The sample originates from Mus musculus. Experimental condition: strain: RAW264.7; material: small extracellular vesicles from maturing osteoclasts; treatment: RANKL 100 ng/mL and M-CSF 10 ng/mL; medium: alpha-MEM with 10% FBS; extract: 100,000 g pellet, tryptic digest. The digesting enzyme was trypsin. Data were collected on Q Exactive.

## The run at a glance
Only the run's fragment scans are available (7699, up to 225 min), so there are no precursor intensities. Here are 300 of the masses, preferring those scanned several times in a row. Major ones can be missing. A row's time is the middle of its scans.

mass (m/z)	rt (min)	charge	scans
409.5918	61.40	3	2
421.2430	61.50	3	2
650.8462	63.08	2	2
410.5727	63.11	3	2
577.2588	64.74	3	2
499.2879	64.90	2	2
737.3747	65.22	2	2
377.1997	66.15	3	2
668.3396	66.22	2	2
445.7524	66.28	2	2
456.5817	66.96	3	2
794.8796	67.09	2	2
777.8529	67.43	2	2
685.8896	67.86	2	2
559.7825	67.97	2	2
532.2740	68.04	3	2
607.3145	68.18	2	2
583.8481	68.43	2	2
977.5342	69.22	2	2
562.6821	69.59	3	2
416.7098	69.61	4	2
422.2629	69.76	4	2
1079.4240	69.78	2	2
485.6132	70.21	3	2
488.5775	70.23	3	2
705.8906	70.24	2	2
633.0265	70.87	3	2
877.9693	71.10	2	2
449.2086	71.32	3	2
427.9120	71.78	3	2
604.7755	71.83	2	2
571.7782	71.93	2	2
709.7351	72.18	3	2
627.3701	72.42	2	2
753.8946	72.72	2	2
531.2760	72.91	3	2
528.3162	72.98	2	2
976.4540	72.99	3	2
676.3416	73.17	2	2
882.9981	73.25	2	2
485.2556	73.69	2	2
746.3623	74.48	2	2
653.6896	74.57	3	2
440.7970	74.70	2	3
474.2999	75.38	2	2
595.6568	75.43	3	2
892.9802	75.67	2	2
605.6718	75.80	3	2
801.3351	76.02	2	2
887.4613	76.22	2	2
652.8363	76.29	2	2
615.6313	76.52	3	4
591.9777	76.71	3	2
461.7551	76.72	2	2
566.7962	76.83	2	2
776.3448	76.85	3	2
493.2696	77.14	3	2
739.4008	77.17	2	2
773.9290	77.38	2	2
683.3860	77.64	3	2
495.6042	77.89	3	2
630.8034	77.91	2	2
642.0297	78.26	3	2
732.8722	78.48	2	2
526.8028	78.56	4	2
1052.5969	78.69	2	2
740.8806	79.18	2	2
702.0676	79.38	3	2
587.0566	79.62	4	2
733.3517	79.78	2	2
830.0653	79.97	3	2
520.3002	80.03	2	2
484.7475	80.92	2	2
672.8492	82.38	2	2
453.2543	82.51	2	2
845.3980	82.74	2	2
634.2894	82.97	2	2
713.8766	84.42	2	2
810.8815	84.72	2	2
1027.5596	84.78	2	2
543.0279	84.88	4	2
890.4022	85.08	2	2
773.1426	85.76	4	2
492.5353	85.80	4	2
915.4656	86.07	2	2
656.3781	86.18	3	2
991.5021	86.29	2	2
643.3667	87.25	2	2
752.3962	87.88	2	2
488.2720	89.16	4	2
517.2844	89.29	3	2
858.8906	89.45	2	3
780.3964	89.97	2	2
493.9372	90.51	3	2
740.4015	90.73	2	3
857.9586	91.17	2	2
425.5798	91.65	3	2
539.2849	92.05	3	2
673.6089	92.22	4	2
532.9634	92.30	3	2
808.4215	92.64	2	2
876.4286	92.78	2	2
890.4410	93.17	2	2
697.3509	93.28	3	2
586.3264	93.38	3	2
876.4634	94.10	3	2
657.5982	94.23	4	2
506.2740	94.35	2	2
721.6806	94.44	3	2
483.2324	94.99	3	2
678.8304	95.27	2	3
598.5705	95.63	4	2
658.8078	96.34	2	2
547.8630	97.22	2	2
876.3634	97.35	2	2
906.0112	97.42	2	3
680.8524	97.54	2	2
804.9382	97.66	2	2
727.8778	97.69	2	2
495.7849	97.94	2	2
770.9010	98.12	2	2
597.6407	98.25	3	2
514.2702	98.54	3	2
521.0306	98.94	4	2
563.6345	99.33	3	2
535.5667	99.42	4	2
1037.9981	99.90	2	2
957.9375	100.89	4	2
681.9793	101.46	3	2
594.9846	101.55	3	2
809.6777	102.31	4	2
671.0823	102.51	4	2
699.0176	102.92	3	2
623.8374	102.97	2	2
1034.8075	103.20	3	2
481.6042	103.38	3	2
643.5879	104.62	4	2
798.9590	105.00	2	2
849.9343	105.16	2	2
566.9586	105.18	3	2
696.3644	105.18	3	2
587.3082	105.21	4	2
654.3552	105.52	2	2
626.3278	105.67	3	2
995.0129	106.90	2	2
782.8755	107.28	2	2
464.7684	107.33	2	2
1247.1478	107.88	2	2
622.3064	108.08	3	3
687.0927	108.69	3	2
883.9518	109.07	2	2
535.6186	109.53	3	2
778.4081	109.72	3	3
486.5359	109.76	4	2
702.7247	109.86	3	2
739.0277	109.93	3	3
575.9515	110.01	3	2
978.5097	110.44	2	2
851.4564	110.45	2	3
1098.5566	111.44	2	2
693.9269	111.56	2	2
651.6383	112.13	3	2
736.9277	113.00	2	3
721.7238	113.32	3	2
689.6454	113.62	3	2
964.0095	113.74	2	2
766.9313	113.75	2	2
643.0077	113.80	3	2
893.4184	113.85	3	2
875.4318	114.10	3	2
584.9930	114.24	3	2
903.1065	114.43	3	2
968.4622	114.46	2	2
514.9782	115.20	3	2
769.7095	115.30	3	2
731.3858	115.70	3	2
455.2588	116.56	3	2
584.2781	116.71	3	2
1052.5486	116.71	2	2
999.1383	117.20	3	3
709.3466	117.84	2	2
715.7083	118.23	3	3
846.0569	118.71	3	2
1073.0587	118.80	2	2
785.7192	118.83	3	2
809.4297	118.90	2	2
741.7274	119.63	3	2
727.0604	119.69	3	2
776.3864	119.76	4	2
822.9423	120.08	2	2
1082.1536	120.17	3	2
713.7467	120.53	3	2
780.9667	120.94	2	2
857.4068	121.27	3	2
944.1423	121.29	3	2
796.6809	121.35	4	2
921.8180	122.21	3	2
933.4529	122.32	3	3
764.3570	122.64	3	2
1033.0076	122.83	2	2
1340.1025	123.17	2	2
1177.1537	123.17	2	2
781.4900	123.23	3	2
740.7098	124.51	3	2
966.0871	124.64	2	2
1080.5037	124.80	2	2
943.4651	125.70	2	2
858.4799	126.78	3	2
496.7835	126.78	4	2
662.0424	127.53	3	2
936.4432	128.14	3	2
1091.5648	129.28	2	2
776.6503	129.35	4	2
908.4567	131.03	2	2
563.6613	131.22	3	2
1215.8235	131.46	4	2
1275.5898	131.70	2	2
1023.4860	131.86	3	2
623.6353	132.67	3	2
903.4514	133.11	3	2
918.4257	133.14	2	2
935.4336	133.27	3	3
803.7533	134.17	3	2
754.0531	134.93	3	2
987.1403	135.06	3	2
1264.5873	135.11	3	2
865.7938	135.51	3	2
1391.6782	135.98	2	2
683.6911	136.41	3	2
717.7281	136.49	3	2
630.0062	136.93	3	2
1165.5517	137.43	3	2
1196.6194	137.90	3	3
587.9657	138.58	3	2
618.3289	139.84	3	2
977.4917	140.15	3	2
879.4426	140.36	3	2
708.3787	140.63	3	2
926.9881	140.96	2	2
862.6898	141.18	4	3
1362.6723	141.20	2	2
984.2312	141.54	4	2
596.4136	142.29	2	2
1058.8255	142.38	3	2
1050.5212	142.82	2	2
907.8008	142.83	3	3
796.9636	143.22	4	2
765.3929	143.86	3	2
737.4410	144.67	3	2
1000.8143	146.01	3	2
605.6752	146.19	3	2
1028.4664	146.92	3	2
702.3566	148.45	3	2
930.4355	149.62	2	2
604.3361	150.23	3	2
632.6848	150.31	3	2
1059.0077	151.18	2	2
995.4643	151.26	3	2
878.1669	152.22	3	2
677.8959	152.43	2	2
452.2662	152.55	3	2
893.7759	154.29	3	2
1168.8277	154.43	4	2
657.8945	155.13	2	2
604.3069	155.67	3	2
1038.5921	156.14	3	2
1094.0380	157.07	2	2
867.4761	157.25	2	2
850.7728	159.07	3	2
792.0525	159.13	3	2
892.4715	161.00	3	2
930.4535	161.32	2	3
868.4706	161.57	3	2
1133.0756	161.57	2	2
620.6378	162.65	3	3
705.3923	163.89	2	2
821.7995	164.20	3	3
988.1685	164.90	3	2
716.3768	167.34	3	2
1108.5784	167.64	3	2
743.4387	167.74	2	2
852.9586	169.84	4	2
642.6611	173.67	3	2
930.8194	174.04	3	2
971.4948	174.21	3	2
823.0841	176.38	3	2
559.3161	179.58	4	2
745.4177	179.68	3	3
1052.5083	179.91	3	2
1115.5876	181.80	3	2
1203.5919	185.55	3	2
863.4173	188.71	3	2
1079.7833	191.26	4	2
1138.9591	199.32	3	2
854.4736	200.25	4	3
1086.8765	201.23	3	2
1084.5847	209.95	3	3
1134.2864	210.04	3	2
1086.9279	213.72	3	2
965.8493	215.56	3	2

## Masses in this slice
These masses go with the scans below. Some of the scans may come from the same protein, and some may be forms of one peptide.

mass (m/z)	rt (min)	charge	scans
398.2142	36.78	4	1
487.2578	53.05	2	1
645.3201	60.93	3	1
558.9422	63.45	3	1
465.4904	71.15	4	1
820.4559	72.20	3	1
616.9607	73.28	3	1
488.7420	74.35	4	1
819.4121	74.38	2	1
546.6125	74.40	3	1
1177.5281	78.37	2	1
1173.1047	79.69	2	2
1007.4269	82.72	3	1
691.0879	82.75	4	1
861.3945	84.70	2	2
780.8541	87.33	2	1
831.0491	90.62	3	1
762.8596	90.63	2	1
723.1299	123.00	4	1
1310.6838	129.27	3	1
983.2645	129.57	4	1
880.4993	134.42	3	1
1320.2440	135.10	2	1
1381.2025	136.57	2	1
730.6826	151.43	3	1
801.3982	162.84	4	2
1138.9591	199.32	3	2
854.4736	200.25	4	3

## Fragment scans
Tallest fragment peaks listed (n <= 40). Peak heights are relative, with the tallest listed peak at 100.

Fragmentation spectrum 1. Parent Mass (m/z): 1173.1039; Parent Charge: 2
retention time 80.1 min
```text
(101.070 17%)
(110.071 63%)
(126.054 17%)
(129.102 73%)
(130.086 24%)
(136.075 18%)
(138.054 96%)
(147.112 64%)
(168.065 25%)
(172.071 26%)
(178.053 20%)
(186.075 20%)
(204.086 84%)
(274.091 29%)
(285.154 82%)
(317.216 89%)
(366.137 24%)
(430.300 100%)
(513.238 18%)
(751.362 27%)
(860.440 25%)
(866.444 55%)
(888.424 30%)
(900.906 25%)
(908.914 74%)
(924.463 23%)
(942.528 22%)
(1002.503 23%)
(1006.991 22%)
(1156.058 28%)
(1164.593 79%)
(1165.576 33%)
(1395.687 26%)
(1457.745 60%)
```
Shortlist:
1) NGLLTDHHIC(+57.02)EINGQNVIGLK (99%)
From: Syntenin-1 (Sdcbp, O08992)
Matched peaks: immonium Q (101.070), immonium H (110.071), y1-H2O (129.102), y1-NH3 (130.086), y1 (147.112), b2 (172.071), b3 (285.154), y3 (317.216), y4 (430.300), b7 (751.362), y15(2+) (866.444), b8 (888.424), b16(2+) (908.914), y9 (942.528)

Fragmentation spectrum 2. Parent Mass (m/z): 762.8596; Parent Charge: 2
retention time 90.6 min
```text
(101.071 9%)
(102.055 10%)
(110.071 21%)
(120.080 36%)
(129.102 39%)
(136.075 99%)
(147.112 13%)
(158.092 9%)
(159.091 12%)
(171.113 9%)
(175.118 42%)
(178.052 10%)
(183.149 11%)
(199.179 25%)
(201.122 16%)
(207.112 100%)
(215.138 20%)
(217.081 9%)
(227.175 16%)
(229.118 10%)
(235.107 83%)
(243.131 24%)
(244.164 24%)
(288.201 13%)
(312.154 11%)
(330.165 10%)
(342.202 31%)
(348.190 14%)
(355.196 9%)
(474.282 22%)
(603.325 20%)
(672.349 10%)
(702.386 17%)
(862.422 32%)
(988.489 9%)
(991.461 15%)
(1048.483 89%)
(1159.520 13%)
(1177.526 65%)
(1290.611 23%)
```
Shortlist:
1) AYLEGEC(+57.02)VEWLR (99%)
From: H-2 class I histocompatibility antigen, D-D alpha chain (H2-D1, P01900) (or a close relative)
Matched peaks: immonium E (102.055), immonium Y (136.075), y1-NH3 (158.092), immonium W (159.091), y1 (175.118), int VE-CO (201.122), a2 (207.112), int LE-CO (215.138), int VE (229.118), b2 (235.107), int LE (243.131), y2 (288.201), b3 (348.190), y3 (474.282), y4 (603.325), y5 (702.386), y6 (862.422), y7 (991.461), y8 (1048.483), y9-H2O (1159.520), y9 (1177.526), y10 (1290.611)

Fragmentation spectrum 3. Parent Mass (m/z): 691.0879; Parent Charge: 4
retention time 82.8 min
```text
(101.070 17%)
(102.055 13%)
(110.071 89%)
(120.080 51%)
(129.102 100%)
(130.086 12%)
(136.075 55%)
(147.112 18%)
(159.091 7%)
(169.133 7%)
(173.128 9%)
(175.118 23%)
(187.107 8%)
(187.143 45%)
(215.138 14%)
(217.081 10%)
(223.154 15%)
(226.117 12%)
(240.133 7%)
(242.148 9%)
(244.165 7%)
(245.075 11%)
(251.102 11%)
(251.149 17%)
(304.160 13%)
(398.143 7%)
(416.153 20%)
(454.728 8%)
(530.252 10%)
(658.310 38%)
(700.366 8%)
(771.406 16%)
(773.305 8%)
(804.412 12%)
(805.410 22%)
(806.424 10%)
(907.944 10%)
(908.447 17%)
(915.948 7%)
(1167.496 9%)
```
Shortlist:
1) DYHLDEFEANKILHQHLGAPEER (90%)
From: Myoferlin (Myof, Q69ZN7)
Matched peaks: immonium Q (101.070), immonium E (102.055), immonium H (110.071), immonium F (120.080), immonium Y (136.075), y1 (175.118), int DE-CO (217.081), int HL-CO (223.154), int GAP (226.117), int LGA (242.148), int DE (245.075), a2 (251.102), int HL (251.149), y2 (304.160), b3-H2O (398.143), b3 (416.153), y8(2+) (454.728), y4 (530.252), y6 (658.310), y12(2+) (700.366), y7 (771.406), b6 (773.305), y8 (908.447)

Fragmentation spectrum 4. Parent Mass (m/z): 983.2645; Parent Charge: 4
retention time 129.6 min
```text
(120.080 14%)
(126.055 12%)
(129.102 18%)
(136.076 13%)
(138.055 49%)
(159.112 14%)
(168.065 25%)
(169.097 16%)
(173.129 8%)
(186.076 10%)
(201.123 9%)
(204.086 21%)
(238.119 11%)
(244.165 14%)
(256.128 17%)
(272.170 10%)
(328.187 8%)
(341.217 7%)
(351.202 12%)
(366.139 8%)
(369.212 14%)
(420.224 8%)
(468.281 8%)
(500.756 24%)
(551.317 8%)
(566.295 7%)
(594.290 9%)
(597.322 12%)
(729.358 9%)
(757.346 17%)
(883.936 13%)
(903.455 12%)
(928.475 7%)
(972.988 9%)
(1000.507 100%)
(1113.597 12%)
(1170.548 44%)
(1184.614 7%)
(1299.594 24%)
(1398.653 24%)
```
Shortlist:
1) VDKVIQAQTAYSANPASQAFVLVDASAALPPDGNLYPK (60%)
From: Syntenin-1 (Sdcbp, O08992), if the peptide is right
Matched peaks: immonium F (120.080), y1-H2O (129.102), immonium Y (136.076), int PAS-H2O (238.119), y2 (244.165), int PAS (256.128), int LVD (328.187), int VIQ (341.217), b7-NH3(2+) (369.212), y9(2+) (500.756), int PPDGNL (594.290), y8 (903.455), y9 (1000.507), y10 (1113.597)

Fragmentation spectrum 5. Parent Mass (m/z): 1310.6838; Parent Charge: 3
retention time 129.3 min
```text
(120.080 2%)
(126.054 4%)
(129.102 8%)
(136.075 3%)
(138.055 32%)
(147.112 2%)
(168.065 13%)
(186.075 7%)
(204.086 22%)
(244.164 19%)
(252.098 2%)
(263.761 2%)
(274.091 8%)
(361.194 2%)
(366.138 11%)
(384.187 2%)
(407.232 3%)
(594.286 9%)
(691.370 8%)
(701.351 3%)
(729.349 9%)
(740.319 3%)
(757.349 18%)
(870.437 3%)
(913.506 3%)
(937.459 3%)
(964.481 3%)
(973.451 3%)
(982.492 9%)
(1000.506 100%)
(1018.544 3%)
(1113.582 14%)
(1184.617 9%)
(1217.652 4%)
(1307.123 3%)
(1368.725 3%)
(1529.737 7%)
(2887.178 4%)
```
Shortlist:
1) VDKVIQAQTAYSANPASQAFVLVDASAALPPDGNLYPK (60%)
From: Syntenin-1 (Sdcbp, O08992), if the peptide is right
Matched peaks: immonium F (120.080), y1-H2O (129.102), immonium Y (136.075), y1 (147.112), y2 (244.164), int PASQ (384.187), y3 (407.232), int PPDGNL (594.286), y6 (691.370), y9-H2O (982.492), y9 (1000.506), y10 (1113.582), y11 (1184.617), b11 (1217.652)

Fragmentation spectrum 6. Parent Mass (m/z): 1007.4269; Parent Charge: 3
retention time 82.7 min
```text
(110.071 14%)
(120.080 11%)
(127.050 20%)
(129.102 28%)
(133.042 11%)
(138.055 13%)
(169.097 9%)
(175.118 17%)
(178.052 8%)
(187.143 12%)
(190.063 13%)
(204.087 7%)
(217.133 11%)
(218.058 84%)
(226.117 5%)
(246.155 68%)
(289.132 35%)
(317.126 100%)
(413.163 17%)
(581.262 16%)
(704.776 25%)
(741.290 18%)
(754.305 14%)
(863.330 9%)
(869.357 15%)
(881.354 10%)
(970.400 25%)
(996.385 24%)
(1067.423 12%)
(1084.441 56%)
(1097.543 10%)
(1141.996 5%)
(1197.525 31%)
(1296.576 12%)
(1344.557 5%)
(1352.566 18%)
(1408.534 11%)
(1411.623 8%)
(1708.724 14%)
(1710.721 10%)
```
Shortlist:
1) C(+57.02)GVPFSC(+57.02)C(+57.02)TKDPAEDVINTQC(+57.02)GYDAR (90%)
From: Tetraspanin-5 (Tspan5, P62080)
Matched peaks: immonium F (120.080), a1 (133.042), int PA (169.097), y1 (175.118), a2 (190.063), b2 (218.058), y2 (246.155), a3 (289.132), b3 (317.126), int DPAE (413.163), y5 (581.262), y6 (741.290), y7 (869.357), y8 (970.400), y9-NH3 (1067.423), y9 (1084.441), y10 (1197.525), y23(2+) (1352.566), y12 (1411.623)

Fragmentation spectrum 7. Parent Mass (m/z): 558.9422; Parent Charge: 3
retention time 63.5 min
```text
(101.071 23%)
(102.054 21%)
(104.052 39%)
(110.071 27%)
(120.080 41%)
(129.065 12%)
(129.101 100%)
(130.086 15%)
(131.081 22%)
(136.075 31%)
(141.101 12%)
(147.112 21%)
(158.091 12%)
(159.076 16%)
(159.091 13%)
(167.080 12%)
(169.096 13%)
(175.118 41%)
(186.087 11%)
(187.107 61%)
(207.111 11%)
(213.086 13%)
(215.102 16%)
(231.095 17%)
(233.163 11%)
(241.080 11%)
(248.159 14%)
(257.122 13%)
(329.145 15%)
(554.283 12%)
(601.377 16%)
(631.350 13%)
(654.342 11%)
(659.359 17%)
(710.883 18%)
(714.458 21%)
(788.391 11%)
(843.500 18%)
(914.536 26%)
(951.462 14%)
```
Shortlist:
1) EEMDGAQAELNALKR (90%)
From: Tumor susceptibility gene 101 protein (Tsg101, Q61187)
Matched peaks: immonium Q (101.071), a1 (102.054), immonium M (104.052), y1-NH3 (158.091), y1 (175.118), a2 (231.095), b2-H2O (241.080), int GAQ (257.122), int QAE (329.145), y5 (601.377), y6 (714.458), y7 (843.500), y8 (914.536)

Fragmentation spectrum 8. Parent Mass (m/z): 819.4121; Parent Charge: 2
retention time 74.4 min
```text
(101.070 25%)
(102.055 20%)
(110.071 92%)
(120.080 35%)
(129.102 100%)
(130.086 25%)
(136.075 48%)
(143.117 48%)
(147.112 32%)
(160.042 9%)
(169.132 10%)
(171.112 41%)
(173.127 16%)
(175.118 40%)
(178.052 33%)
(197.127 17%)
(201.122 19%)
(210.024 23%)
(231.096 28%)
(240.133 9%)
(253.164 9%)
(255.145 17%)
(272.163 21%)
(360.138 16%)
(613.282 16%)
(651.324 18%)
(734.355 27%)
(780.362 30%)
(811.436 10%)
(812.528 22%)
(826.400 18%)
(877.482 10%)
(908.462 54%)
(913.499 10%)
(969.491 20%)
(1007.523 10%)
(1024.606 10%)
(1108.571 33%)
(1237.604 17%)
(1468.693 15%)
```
Shortlist:
1) AVTEETVKEFMTPR (99%)
From: Tryptophan--tRNA ligase, cytoplasmic (Wars1, P32921)
Matched peaks: immonium E (102.055), immonium F (120.080), a2 (143.117), b2 (171.112), int VT-CO (173.127), y1 (175.118), int VT (201.122), int TE (231.096), y2-NH3 (255.145), b3 (272.163), int TEE (360.138), b6-H2O (613.282), y5 (651.324), y12(2+) (734.355), y6 (780.362), y7 (908.462), b9-H2O (969.491), y8 (1007.523), y9 (1108.571), y10 (1237.604)

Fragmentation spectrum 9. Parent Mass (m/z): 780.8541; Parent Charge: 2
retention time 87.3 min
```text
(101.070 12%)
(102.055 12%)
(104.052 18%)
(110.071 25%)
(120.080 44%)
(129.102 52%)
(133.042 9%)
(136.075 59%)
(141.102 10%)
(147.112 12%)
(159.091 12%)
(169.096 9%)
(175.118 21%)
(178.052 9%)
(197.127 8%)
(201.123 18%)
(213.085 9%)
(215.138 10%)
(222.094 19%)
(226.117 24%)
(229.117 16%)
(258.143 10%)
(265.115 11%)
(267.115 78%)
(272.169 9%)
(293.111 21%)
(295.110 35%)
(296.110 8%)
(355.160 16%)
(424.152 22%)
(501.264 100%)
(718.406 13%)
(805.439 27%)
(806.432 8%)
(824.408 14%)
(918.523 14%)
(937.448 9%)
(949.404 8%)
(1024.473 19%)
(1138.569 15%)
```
Shortlist:
1) MYELSC(+57.02)YLPQEK (99%)
From: Myoferlin (Myof, Q69ZN7)
Matched peaks: immonium Q (101.070), immonium E (102.055), immonium M (104.052), y1-H2O (129.102), immonium C(cam) (133.042), immonium Y (136.075), y1 (147.112), int LS (201.123), int PQ (226.117), y2-H2O (258.143), int YE-CO (265.115), a2 (267.115), int YE (293.111), b2 (295.110), int PQE (355.160), b3 (424.152), y4 (501.264), y7 (937.448), y8 (1024.473)

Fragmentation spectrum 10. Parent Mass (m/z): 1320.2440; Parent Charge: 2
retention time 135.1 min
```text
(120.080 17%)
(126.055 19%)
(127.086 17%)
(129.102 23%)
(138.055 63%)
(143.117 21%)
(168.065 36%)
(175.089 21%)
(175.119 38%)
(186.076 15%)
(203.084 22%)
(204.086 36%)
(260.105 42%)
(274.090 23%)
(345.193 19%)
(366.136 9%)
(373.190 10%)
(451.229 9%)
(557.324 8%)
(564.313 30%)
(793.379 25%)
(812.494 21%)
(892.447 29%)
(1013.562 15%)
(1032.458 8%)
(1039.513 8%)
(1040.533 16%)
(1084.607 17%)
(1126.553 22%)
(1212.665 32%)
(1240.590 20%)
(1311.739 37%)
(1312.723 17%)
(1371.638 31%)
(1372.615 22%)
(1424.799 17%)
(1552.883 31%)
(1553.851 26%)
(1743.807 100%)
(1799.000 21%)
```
Shortlist:
1) LKSIDNGIFVQLVQANSPASLVGLR (90%)
From: Syntenin-1 (Sdcbp, O08992)
Matched peaks: immonium F (120.080), y1 (175.119), b5 (557.324), y8 (812.494), y10 (1013.562), y11 (1084.607), y12 (1212.665), y13 (1311.739), y14 (1424.799), y15 (1552.883), y17 (1799.000)

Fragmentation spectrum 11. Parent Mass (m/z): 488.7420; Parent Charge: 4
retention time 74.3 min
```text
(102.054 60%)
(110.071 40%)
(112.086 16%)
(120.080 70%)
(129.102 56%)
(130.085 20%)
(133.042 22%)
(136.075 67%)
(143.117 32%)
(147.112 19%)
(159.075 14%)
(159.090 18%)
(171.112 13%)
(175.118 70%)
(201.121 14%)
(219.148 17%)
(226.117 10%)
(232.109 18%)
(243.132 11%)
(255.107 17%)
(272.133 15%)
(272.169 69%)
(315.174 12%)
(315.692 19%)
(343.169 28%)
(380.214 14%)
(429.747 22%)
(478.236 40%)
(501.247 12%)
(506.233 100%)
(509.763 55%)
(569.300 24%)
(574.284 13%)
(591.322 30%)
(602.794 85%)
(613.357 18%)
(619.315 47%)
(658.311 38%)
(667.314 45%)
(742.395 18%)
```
Shortlist:
1) DRAYLEGEC(+57.02)VEWLRR (99%)
From: H-2 class I histocompatibility antigen, D-D alpha chain (H2-D1, P01900)
Matched peaks: immonium E (102.054), immonium R-NH3 (112.086), immonium C(cam) (133.042), immonium Y (136.075), immonium W (159.090), y1 (175.118), int LE (243.132), b2-NH3 (255.107), b2 (272.133), a3 (315.174), y4(2+) (315.692), b3 (343.169), y5(2+) (380.214), y6(2+) (429.747), a4 (478.236), y7-NH3(2+) (501.247), b4 (506.233), y7(2+) (509.763), y8(2+) (574.284), a5 (591.322), y9(2+) (602.794), y4-NH3 (613.357), b5 (619.315), y10-H2O(2+) (658.311), y10(2+) (667.314), y5-NH3 (742.395)

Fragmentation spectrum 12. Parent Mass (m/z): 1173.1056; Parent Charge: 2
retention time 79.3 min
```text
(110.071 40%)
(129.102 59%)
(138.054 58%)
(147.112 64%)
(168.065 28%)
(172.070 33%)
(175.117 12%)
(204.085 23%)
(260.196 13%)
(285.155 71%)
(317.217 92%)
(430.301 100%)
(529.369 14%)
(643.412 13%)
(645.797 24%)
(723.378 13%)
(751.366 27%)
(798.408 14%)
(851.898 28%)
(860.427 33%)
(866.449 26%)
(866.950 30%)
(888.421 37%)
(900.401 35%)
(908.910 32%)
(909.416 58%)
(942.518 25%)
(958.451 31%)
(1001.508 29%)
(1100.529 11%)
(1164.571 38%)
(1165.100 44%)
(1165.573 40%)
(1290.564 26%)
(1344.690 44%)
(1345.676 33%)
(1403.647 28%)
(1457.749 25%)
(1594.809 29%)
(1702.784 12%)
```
Same precursor as scan 1. Recurring here: that scan's b7, b8, b16(2+), y1, y3, y4, y9 and y15(2+).
Shortlist:
1) NGLLTDHHIC(+57.02)EINGQNVIGLK (99%)
From: Syntenin-1 (Sdcbp, O08992)
Matched peaks: immonium H (110.071), y1-H2O (129.102), y1 (147.112), b2 (172.070), y2 (260.196), b3 (285.155), y3 (317.217), y4 (430.301), y5 (529.369), y6 (643.412), b11(2+) (645.797), a7 (723.378), b7 (751.366), b15(2+) (851.898), a8 (860.427), y15(2+) (866.449), y15(2+) M+1 (866.950), b8 (888.421), b16-NH3(2+) (900.401), b16(2+) (908.910), b16(2+) M+1 (909.416), y9 (942.518), b17(2+) (958.451), b9 (1001.508), precursor-NH3(2+) (1164.571), b11 (1290.564), y12 (1344.690), b12 (1403.647), y13 (1457.749), y14 (1594.809), b15 (1702.784)

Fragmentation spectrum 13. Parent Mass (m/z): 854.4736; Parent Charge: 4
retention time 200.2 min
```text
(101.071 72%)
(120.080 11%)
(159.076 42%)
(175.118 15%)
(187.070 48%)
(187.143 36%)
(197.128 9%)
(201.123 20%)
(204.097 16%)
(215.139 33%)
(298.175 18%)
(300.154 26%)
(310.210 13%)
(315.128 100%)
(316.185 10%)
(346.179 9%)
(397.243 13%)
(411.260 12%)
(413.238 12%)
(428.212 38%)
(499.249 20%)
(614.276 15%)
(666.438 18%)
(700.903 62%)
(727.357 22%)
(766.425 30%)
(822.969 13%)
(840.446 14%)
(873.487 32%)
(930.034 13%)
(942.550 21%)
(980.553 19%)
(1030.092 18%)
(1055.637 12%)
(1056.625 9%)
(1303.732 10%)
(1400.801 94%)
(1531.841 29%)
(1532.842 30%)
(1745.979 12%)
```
Shortlist:
1) DAQIADILSTAGTVVTITIMPTFIFEHIIKR (99%)
From: Syntenin-1 (Sdcbp, O08992)
Matched peaks: immonium Q (101.071), immonium F (120.080), a2 (159.076), y1 (175.118), b2 (187.070), int TI-CO (187.143), int TI-H2O (197.128), int LS (201.123), int TI (215.139), int TIT-H2O (298.175), int IAD (300.154), b3 (315.128), int TIT (316.185), int TIM (346.179), int IADI (413.238), b4 (428.212), b5 (499.249), b6 (614.276), y5 (666.438), y11(2+) (700.903), b7 (727.357), y12(2+) (766.425), y13(2+) (822.969), b8 (840.446), y14(2+) (873.487), y15(2+) (930.034), y7 (942.550), y16(2+) (980.553), y17(2+) (1030.092), y8 (1055.637), y11 (1400.801), y12 (1531.841), y12 M+1 (1532.842), y14 (1745.979)

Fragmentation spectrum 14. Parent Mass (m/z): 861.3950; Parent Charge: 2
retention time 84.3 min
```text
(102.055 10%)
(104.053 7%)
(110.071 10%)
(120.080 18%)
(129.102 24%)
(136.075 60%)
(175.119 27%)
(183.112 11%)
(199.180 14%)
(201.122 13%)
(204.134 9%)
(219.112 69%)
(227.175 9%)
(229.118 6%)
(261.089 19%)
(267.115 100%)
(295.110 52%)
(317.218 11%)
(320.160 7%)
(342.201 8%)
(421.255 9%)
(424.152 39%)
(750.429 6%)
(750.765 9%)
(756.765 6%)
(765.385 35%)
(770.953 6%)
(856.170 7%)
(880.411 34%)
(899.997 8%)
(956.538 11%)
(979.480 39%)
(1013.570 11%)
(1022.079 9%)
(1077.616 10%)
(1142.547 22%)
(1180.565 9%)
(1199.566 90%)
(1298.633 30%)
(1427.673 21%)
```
Shortlist:
1) YMEVGYVDNTEFVR (99%)
From: H-2 class I histocompatibility antigen, D-D alpha chain (H2-D1, P01900)
Matched peaks: immonium E (102.055), immonium M (104.053), immonium F (120.080), immonium Y (136.075), y1 (175.119), int EV-CO (201.122), int EV (229.118), int ME (261.089), a2 (267.115), b2 (295.110), int VGY (320.160), y3 (421.255), b3 (424.152), y6 (765.385), y7 (880.411), y8 (979.480), y9 (1142.547), y10 (1199.566), y11 (1298.633), y12 (1427.673)

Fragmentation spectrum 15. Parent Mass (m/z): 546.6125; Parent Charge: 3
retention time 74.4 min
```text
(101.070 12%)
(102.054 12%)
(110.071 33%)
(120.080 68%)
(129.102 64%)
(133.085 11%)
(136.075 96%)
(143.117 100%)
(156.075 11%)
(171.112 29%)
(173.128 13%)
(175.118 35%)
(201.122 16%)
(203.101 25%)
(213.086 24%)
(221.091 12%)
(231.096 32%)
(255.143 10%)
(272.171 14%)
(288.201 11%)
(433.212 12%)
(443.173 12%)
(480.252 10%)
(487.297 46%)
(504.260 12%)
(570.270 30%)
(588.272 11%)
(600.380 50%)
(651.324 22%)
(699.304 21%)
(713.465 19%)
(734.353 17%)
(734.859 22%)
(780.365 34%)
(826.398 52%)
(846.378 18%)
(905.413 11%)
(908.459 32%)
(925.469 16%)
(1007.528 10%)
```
The same neutral mass as scan 8, at another charge and at about the same time. Shared peaks include that scan's b2, y1, y5, y6, y7, y8 and y12(2+).
Shortlist:
1) AVTEETVKEFMTPR (99%)
From: Tryptophan--tRNA ligase, cytoplasmic (Wars1, P32921)
Matched peaks: immonium E (102.054), immonium F (120.080), a2 (143.117), b2 (171.112), y1 (175.118), y2-NH3 (255.143), y2 (272.171), y4 (504.260), y5 (651.324), y12(2+) (734.353), y12(2+) M+1 (734.859), y6 (780.365), y7 (908.459), y8 (1007.528)

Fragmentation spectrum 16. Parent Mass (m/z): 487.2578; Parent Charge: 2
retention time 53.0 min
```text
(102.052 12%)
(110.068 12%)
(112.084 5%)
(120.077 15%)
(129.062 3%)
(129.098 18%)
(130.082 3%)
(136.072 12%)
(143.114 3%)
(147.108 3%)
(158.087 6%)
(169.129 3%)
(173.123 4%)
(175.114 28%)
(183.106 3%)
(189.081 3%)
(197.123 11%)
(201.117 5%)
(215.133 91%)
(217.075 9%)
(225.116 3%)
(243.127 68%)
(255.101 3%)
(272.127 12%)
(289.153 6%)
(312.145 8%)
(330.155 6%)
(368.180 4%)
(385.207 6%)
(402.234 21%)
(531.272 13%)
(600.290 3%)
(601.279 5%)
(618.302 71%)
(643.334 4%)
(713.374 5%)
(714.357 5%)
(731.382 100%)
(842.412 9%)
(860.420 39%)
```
Shortlist:
1) LEAAEERR (90%)
From: Stathmin-3 (Stmn3, O70166) (or a close relative)
Matched peaks: b4 (385.207), y6-H2O (713.374), y6-NH3 (714.357), y6 (731.382), y7-H2O (842.412), y7 (860.420)

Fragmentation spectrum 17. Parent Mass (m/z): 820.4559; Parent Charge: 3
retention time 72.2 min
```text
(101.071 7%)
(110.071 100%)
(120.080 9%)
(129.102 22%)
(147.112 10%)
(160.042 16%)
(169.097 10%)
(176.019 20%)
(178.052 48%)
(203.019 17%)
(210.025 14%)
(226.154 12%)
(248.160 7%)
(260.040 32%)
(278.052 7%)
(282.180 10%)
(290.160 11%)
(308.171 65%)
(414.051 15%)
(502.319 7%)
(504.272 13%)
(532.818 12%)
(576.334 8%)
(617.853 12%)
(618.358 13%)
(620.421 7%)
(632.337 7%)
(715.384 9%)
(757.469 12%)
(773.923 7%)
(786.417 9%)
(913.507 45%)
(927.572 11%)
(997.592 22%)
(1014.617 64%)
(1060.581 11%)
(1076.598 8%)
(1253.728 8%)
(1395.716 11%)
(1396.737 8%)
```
Shortlist:
1) IGHPKPALLHSTFFPALQGAQTK (90%)
From: Tryptophan--tRNA ligase, cytoplasmic (Wars1, P32921)
Matched peaks: immonium Q (101.071), immonium H (110.071), immonium F (120.080), y1-H2O (129.102), y1 (147.112), int PA (169.097), int PK (226.154), y2 (248.160), int PAL (282.180), b3-H2O (290.160), b3 (308.171), y5 (504.272), b10(2+) (532.818), b11(2+) (576.334), b12-H2O(2+) (617.853), b12-NH3(2+) (618.358), y6 (632.337), b14(2+) (773.923), y9 (913.507), b9 (927.572), y10 (1060.581), y20(2+) (1076.598), y13 (1395.716)

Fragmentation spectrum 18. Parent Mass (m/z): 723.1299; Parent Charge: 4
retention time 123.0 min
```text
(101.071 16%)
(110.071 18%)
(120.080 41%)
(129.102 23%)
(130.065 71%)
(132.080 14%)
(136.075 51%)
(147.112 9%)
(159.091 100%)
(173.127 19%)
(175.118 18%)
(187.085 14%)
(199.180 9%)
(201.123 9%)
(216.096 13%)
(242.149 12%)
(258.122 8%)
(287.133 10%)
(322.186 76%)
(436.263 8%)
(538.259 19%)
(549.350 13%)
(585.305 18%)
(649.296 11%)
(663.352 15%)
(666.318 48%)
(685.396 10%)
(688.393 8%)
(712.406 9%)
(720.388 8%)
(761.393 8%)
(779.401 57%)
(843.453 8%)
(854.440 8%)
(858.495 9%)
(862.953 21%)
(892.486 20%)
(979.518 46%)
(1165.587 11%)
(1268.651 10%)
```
Shortlist:
1) KGLHLYGTQGNVGLTNAWSIIQTDFR (99%)
From: Tetraspanin-4 (Tspan4, Q9DCK3)
Matched peaks: immonium Q (101.071), immonium H (110.071), immonium F (120.080), immonium Y (136.075), immonium W (159.091), int SI-CO (173.127), y1 (175.118), int SI (201.123), int TN (216.096), int IQ (242.149), int AW (258.122), int GTQ (287.133), y2 (322.186), b4 (436.263), y4 (538.259), b5 (549.350), b11(2+) (585.305), y5-NH3 (649.296), b13(2+) (663.352), y5 (666.318), b6 (712.406), y6-H2O (761.393), y6 (779.401), b17-NH3(2+) (854.440), b17(2+) (862.953), y7 (892.486), y8 (979.518), y9 (1165.587)

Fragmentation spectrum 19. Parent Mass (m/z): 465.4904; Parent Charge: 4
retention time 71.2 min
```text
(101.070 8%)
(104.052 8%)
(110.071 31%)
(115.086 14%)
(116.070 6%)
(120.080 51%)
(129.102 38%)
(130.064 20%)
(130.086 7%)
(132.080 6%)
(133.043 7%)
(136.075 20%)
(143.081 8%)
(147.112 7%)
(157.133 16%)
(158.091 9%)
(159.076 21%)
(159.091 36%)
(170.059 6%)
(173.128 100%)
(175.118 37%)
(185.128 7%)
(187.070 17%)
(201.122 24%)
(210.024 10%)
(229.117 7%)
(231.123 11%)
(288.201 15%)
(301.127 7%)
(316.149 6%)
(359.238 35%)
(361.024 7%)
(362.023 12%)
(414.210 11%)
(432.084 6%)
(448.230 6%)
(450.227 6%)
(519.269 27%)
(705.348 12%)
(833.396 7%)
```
Shortlist:
1) SLDAAGKHFVQWC(+57.02)ALR (99%)
From: Deoxynucleoside triphosphate triphosphohydrolase SAMHD1 (Samhd1, Q60710)
Matched peaks: immonium Q (101.070), immonium H (110.071), int AA-CO (115.086), immonium F (120.080), immonium C(cam) (133.043), int AA (143.081), int AL-CO (157.133), y1-NH3 (158.091), int DA-CO (159.076), immonium W (159.091), a2 (173.128), y1 (175.118), int AL (185.128), int DA (187.070), b2 (201.122), int LD (229.117), y2 (288.201), b3 (316.149), y3 (359.238), int VQW (414.210), y4 (519.269), y5 (705.348), y6 (833.396)

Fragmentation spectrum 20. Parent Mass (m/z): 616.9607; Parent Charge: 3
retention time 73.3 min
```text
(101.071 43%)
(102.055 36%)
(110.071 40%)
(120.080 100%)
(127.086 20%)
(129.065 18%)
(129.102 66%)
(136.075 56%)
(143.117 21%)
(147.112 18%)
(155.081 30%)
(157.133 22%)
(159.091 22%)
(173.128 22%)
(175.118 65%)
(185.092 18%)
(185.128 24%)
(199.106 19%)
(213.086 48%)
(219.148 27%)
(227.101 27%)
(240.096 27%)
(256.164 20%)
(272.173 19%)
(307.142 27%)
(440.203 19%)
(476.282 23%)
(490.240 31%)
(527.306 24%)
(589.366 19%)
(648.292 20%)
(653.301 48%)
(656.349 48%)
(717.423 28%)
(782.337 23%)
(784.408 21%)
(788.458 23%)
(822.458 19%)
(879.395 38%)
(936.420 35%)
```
Shortlist:
1) ARWIEQEGPEYWER (99%)
From: H-2 class I histocompatibility antigen, D-D alpha chain (H2-D1, P01900) (or a close relative)
Matched peaks: immonium Q (101.071), immonium E (102.055), immonium Y (136.075), immonium W (159.091), y1 (175.118), y6(2+) (440.203), y3 (490.240), b4 (527.306), y4 (653.301), b5 (656.349), y5 (782.337), b6 (784.408), y6 (879.395), y7 (936.420)

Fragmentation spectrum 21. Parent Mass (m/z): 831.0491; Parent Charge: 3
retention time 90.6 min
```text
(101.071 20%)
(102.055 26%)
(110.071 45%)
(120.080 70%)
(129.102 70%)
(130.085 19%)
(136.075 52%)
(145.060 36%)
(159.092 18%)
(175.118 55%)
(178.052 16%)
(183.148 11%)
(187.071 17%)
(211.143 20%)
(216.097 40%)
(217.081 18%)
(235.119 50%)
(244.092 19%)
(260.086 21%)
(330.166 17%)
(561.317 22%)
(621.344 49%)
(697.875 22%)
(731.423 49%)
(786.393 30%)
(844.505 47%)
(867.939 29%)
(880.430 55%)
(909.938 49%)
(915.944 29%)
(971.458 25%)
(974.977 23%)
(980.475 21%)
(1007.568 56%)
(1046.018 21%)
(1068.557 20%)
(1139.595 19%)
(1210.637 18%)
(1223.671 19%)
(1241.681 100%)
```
Shortlist:
1) SGSGDEQAGMNSEPHYLGILC(+57.02)IR (90%)
From: LHFPL tetraspan subfamily member 2 protein (Lhfpl2, Q8BGA2)
Matched peaks: immonium Q (101.071), immonium E (102.055), immonium H (110.071), immonium Y (136.075), b2 (145.060), y1 (175.118), int SE (217.081), int PH (235.119), int SGD (260.086), y4 (561.317), y10(2+) (621.344), y6 (731.423), y7 (844.505), y15(2+) (880.430), y16(2+) (915.944), y17-NH3(2+) (971.458), y8 (1007.568), y10 (1241.681)

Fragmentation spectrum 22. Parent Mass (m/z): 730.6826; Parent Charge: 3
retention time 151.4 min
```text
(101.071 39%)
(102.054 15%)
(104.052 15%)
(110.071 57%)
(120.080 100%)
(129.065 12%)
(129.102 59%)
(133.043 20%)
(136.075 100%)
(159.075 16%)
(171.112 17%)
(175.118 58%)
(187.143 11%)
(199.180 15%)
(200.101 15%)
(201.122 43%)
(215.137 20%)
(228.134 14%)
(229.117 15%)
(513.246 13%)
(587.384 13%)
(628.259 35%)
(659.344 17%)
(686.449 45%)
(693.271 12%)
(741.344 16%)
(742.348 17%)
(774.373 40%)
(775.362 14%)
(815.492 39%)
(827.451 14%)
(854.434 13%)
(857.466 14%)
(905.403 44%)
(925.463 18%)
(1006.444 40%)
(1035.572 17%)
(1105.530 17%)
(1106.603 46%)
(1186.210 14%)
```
Shortlist:
1) DIFHDLIAC(+57.02)VTMDNLQER (99%)
From: SLIT-ROBO Rho GTPase-activating protein 2 (Srgap2, Q91Z67)
Matched peaks: immonium Q (101.071), immonium E (102.054), immonium M (104.052), immonium H (110.071), immonium F (120.080), immonium C(cam) (133.043), y1 (175.118), a2 (201.122), int NL (228.134), b2 (229.117), b4 (513.246), b5 (628.259), y5 (659.344), b6 (741.344), y6 (774.373), b7 (854.434), y7 (905.403), b8 (925.463), y8 (1006.444), y9 (1105.530)

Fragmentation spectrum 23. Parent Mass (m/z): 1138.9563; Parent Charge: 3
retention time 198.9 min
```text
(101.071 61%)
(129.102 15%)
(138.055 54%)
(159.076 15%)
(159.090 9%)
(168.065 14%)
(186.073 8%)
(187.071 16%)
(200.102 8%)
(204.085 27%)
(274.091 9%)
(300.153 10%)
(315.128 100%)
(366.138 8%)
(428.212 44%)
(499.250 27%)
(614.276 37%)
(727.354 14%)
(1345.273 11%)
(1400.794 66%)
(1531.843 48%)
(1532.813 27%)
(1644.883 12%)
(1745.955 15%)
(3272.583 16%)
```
Same neutral mass as scan 13, in a different charge state. Shared peaks include that scan's b3, b4, b5, b6, b7, y11, y12 and y14.
Shortlist:
1) DAQIADILSTAGTVVTITIMPTFIFEHIIKR (90%)
From: Syntenin-1 (Sdcbp, O08992)
Matched peaks: immonium Q (101.071), a2 (159.076), b2 (187.071), int AQ (200.102), int IAD (300.153), b3 (315.128), b4 (428.212), b5 (499.250), b6 (614.276), b7 (727.354), y11 (1400.794), y12 (1531.843), y14 (1745.955)

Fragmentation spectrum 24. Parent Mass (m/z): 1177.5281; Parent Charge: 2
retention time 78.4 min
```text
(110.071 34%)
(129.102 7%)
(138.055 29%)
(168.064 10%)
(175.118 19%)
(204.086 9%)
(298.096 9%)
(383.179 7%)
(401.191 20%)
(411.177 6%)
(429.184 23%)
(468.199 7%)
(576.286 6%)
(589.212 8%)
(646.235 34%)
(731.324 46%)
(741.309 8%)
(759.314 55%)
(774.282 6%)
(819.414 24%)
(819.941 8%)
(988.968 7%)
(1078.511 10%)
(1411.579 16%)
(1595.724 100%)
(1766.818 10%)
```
Shortlist:
1) FGSHC(+57.02)GIPEQYC(+57.02)VSGVNTWR (90%)
From: Myoferlin (Myof, Q69ZN7)
Matched peaks: immonium H (110.071), y1 (175.118), int HC(+57.02) (298.096), a4 (401.191), b4-H2O (411.177), b4 (429.184), int HC(+57.02)GI (468.199), y4 (576.286), b5 (589.212), b6 (646.235), a7 (731.324), b7-H2O (741.309), b7 (759.314), y7 (819.414), y9 (1078.511), y13 (1595.724)

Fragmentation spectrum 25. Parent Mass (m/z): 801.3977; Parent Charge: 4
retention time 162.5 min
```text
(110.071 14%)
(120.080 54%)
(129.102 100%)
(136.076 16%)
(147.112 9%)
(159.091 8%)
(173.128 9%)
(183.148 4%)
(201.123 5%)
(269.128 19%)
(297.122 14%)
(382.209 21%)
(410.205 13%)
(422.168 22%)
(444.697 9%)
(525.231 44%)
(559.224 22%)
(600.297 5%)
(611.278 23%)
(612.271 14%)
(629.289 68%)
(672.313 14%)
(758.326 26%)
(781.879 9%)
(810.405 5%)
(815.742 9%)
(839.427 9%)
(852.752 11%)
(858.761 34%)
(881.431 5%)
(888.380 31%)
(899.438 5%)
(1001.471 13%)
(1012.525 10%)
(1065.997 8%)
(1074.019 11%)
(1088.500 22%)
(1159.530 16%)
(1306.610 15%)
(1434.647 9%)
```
Shortlist:
1) VITAFNDGLNHLDSLKGTFASLSELHC(+57.02)DK (90%)
From: Hemoglobin subunit beta-1 (Hbb-b1, P02088) (or a close relative)
Matched peaks: immonium H (110.071), immonium F (120.080), y1-H2O (129.102), y1 (147.112), y3 (422.168), y7(2+) (444.697), y4 (559.224), y5 (672.313), y7 (888.380), y8 (1001.471), y9 (1088.500), y10 (1159.530), y11 (1306.610)

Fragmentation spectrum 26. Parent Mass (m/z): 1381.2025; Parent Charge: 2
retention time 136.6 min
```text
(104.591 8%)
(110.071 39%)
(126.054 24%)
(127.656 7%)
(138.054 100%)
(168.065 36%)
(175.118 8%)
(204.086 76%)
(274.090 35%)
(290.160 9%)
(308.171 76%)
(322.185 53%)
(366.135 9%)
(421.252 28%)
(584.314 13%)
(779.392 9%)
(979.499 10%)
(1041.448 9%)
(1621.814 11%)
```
Relative to scan 18, this peptide measures about 128.10 Da lighter. Shared peaks include that scan's y1, y2, y6 and y8. Shifted by that mass: that scan's b4 to 308.171 (b3 here), b5 to 421.252 (b4 here), b6 to 584.314 (b5 here).
Shortlist:
1) GLHLYGTQGNVGLTNAWSIIQTDFR (90%)
From: Tetraspanin-4 (Tspan4, Q9DCK3)
Matched peaks: immonium H (110.071), y1 (175.118), b3-H2O (290.160), b3 (308.171), y2 (322.185), b4 (421.252), b5 (584.314), y6 (779.392), y8 (979.499), y14 (1621.814)

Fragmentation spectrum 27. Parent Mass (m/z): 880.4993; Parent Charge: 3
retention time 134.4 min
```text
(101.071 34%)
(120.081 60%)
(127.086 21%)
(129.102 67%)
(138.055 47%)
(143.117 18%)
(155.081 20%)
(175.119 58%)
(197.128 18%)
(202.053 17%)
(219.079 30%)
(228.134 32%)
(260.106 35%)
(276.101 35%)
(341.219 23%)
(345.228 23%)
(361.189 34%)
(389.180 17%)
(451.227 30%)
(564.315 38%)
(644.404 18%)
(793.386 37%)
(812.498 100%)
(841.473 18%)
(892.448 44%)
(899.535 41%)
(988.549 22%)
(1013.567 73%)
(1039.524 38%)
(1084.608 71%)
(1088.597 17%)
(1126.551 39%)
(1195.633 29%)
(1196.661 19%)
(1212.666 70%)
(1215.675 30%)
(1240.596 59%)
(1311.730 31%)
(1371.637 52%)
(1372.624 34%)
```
The same neutral mass as scan 10, in a different charge state. Shared peaks include scan 10's y1, y8, y10, y11, y12 and y13.
Shortlist:
1) LKSIDNGIFVQLVQANSPASLVGLR (99%)
From: Syntenin-1 (Sdcbp, O08992)
Matched peaks: immonium Q (101.071), immonium F (120.081), y1 (175.119), int VQ (228.134), int VQL (341.219), y3 (345.228), y6 (644.404), y8 (812.498), b8 (841.473), y9 (899.535), b9 (988.549), y10 (1013.567), y11 (1084.608), y12-NH3 (1195.633), y12 (1212.666), b11 (1215.675), y13 (1311.730)

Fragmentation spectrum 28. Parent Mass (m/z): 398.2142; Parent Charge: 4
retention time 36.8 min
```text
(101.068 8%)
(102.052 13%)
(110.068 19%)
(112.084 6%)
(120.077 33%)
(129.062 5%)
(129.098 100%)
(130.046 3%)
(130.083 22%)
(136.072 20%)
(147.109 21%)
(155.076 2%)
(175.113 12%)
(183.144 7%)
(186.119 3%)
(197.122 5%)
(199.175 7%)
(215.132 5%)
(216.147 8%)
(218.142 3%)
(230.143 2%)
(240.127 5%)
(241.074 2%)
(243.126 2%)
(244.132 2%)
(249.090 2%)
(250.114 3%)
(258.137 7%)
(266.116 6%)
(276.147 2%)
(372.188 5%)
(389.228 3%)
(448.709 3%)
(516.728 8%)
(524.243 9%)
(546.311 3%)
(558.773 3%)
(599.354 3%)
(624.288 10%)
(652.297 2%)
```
Shortlist:
1) ATQAPLELMAEFLR (50%)
2) MAGDPVANVRFNVAK via the M+1 peak (5%)
Another sequence also explains some of the peaks.
From: Glutamate rich 2 (Erich2, E9Q1A6), if the peptide is right
Matched peaks, assuming the first: y3(2+) (218.142), b4 (372.188), y4-H2O (546.311)

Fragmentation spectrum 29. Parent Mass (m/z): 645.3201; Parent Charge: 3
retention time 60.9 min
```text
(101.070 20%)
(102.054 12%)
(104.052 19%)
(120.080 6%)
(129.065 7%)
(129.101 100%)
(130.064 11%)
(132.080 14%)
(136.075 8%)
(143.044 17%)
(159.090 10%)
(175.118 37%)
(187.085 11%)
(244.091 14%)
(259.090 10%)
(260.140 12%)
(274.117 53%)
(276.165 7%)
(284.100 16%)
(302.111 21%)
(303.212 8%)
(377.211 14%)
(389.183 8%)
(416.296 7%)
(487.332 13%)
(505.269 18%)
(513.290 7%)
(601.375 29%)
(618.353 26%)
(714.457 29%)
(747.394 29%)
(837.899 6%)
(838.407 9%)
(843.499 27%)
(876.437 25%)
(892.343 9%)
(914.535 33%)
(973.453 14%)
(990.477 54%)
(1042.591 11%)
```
Against scan 7, this peptide measures about 259.13 Da heavier. Shared peaks include scan 7's y1, y5, y6, y7 and y8.
Shortlist:
1) MKEEMDGAQAELNALKR (99%)
From: Tumor susceptibility gene 101 protein (Tsg101, Q61187)
Matched peaks: immonium Q (101.070), immonium E (102.054), immonium M (104.052), y1 (175.118), int DGA (244.091), b2 (260.140), y2 (303.212), b3 (389.183), y3 (416.296), y4 (487.332), y9-NH3(2+) (513.290), y5 (601.375), y6 (714.457), y15(2+) (837.899), y15(2+) M+1 (838.407), y7 (843.499), b8 (892.343), y8 (914.535), y9 (1042.591)

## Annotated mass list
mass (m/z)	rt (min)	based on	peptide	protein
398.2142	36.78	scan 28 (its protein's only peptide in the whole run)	ATQAPLELMAEFLR (uncertain)	Erich2, if the peptide is right (rests on one peptide)
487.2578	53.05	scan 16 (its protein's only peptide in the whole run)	LEAAEERR	Stmn3 (or a close relative) (rests on one peptide)
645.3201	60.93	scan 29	MKEEMDGAQAELNALKR	Tsg101
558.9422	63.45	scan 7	EEMDGAQAELNALKR	Tsg101
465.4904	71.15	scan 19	SLDAAGKHFVQWC(+57.02)ALR	Samhd1
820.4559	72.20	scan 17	IGHPKPALLHSTFFPALQGAQTK	Wars1
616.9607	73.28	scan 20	ARWIEQEGPEYWER	H2-D1 (or a close relative)
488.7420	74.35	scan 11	DRAYLEGEC(+57.02)VEWLRR	H2-D1
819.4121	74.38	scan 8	AVTEETVKEFMTPR	Wars1
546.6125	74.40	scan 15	AVTEETVKEFMTPR	Wars1
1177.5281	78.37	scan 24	FGSHC(+57.02)GIPEQYC(+57.02)VSGVNTWR	Myof
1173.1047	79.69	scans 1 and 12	NGLLTDHHIC(+57.02)EINGQNVIGLK	Sdcbp
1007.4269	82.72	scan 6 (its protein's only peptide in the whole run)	C(+57.02)GVPFSC(+57.02)C(+57.02)TKDPAEDVINTQC(+57.02)GYDAR	Tspan5 (rests on one peptide)
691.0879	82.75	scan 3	DYHLDEFEANKILHQHLGAPEER	Myof
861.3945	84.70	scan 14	YMEVGYVDNTEFVR	H2-D1
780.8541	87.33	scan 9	MYELSC(+57.02)YLPQEK	Myof
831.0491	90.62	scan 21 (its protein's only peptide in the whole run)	SGSGDEQAGMNSEPHYLGILC(+57.02)IR	Lhfpl2 (rests on one peptide)
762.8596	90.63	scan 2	AYLEGEC(+57.02)VEWLR	H2-D1 (or a close relative)
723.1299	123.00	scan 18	KGLHLYGTQGNVGLTNAWSIIQTDFR	Tspan4
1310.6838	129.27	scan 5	VDKVIQAQTAYSANPASQAFVLVDASAALPPDGNLYPK (uncertain)	Sdcbp, if the peptide is right
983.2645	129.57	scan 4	VDKVIQAQTAYSANPASQAFVLVDASAALPPDGNLYPK (uncertain)	Sdcbp, if the peptide is right
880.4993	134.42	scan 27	LKSIDNGIFVQLVQANSPASLVGLR	Sdcbp
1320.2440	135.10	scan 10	LKSIDNGIFVQLVQANSPASLVGLR	Sdcbp
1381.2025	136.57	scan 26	GLHLYGTQGNVGLTNAWSIIQTDFR	Tspan4
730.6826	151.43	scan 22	DIFHDLIAC(+57.02)VTMDNLQER	Srgap2
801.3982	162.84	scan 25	VITAFNDGLNHLDSLKGTFASLSELHC(+57.02)DK	Hbb-b1 (or a close relative)
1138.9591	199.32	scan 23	DAQIADILSTAGTVVTITIMPTFIFEHIIKR	Sdcbp
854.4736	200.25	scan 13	DAQIADILSTAGTVVTITIMPTFIFEHIIKR	Sdcbp

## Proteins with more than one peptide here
- Scans 1, 10, 12, 13, 23 and 27: 3 peptides of Syntenin-1 (Sdcbp, O08992). These scans cover residues 130-154 and 231-282 of its 299 residues. Scans 4 and 5 may belong here too.
- Scans 2, 11, 14 and 20: 4 peptides of H-2 class I histocompatibility antigen, D-D alpha chain (H2-D1, P01900). These scans cover residues 46-59, 73-86 and 180-194 of its 365 residues. 2 of the peptides could also come from a close relative.
- Scans 3, 9 and 24: 3 peptides of Myoferlin (Myof, Q69ZN7). These scans cover residues 1592-1603, 1636-1655 and 1691-1713 of its 2048 residues.
- Scans 7 and 29: 2 peptides of Tumor susceptibility gene 101 protein (Tsg101, Q61187). These scans cover residues 243-259 of its 391 residues.
- Scans 8, 15 and 17: 2 peptides of Tryptophan--tRNA ligase, cytoplasmic (Wars1, P32921). These scans cover residues 331-353 and 455-468 of its 481 residues.
- Scans 18 and 26: 2 peptides of Tetraspanin-4 (Tspan4, Q9DCK3). These scans cover residues 121-146 of its 238 residues.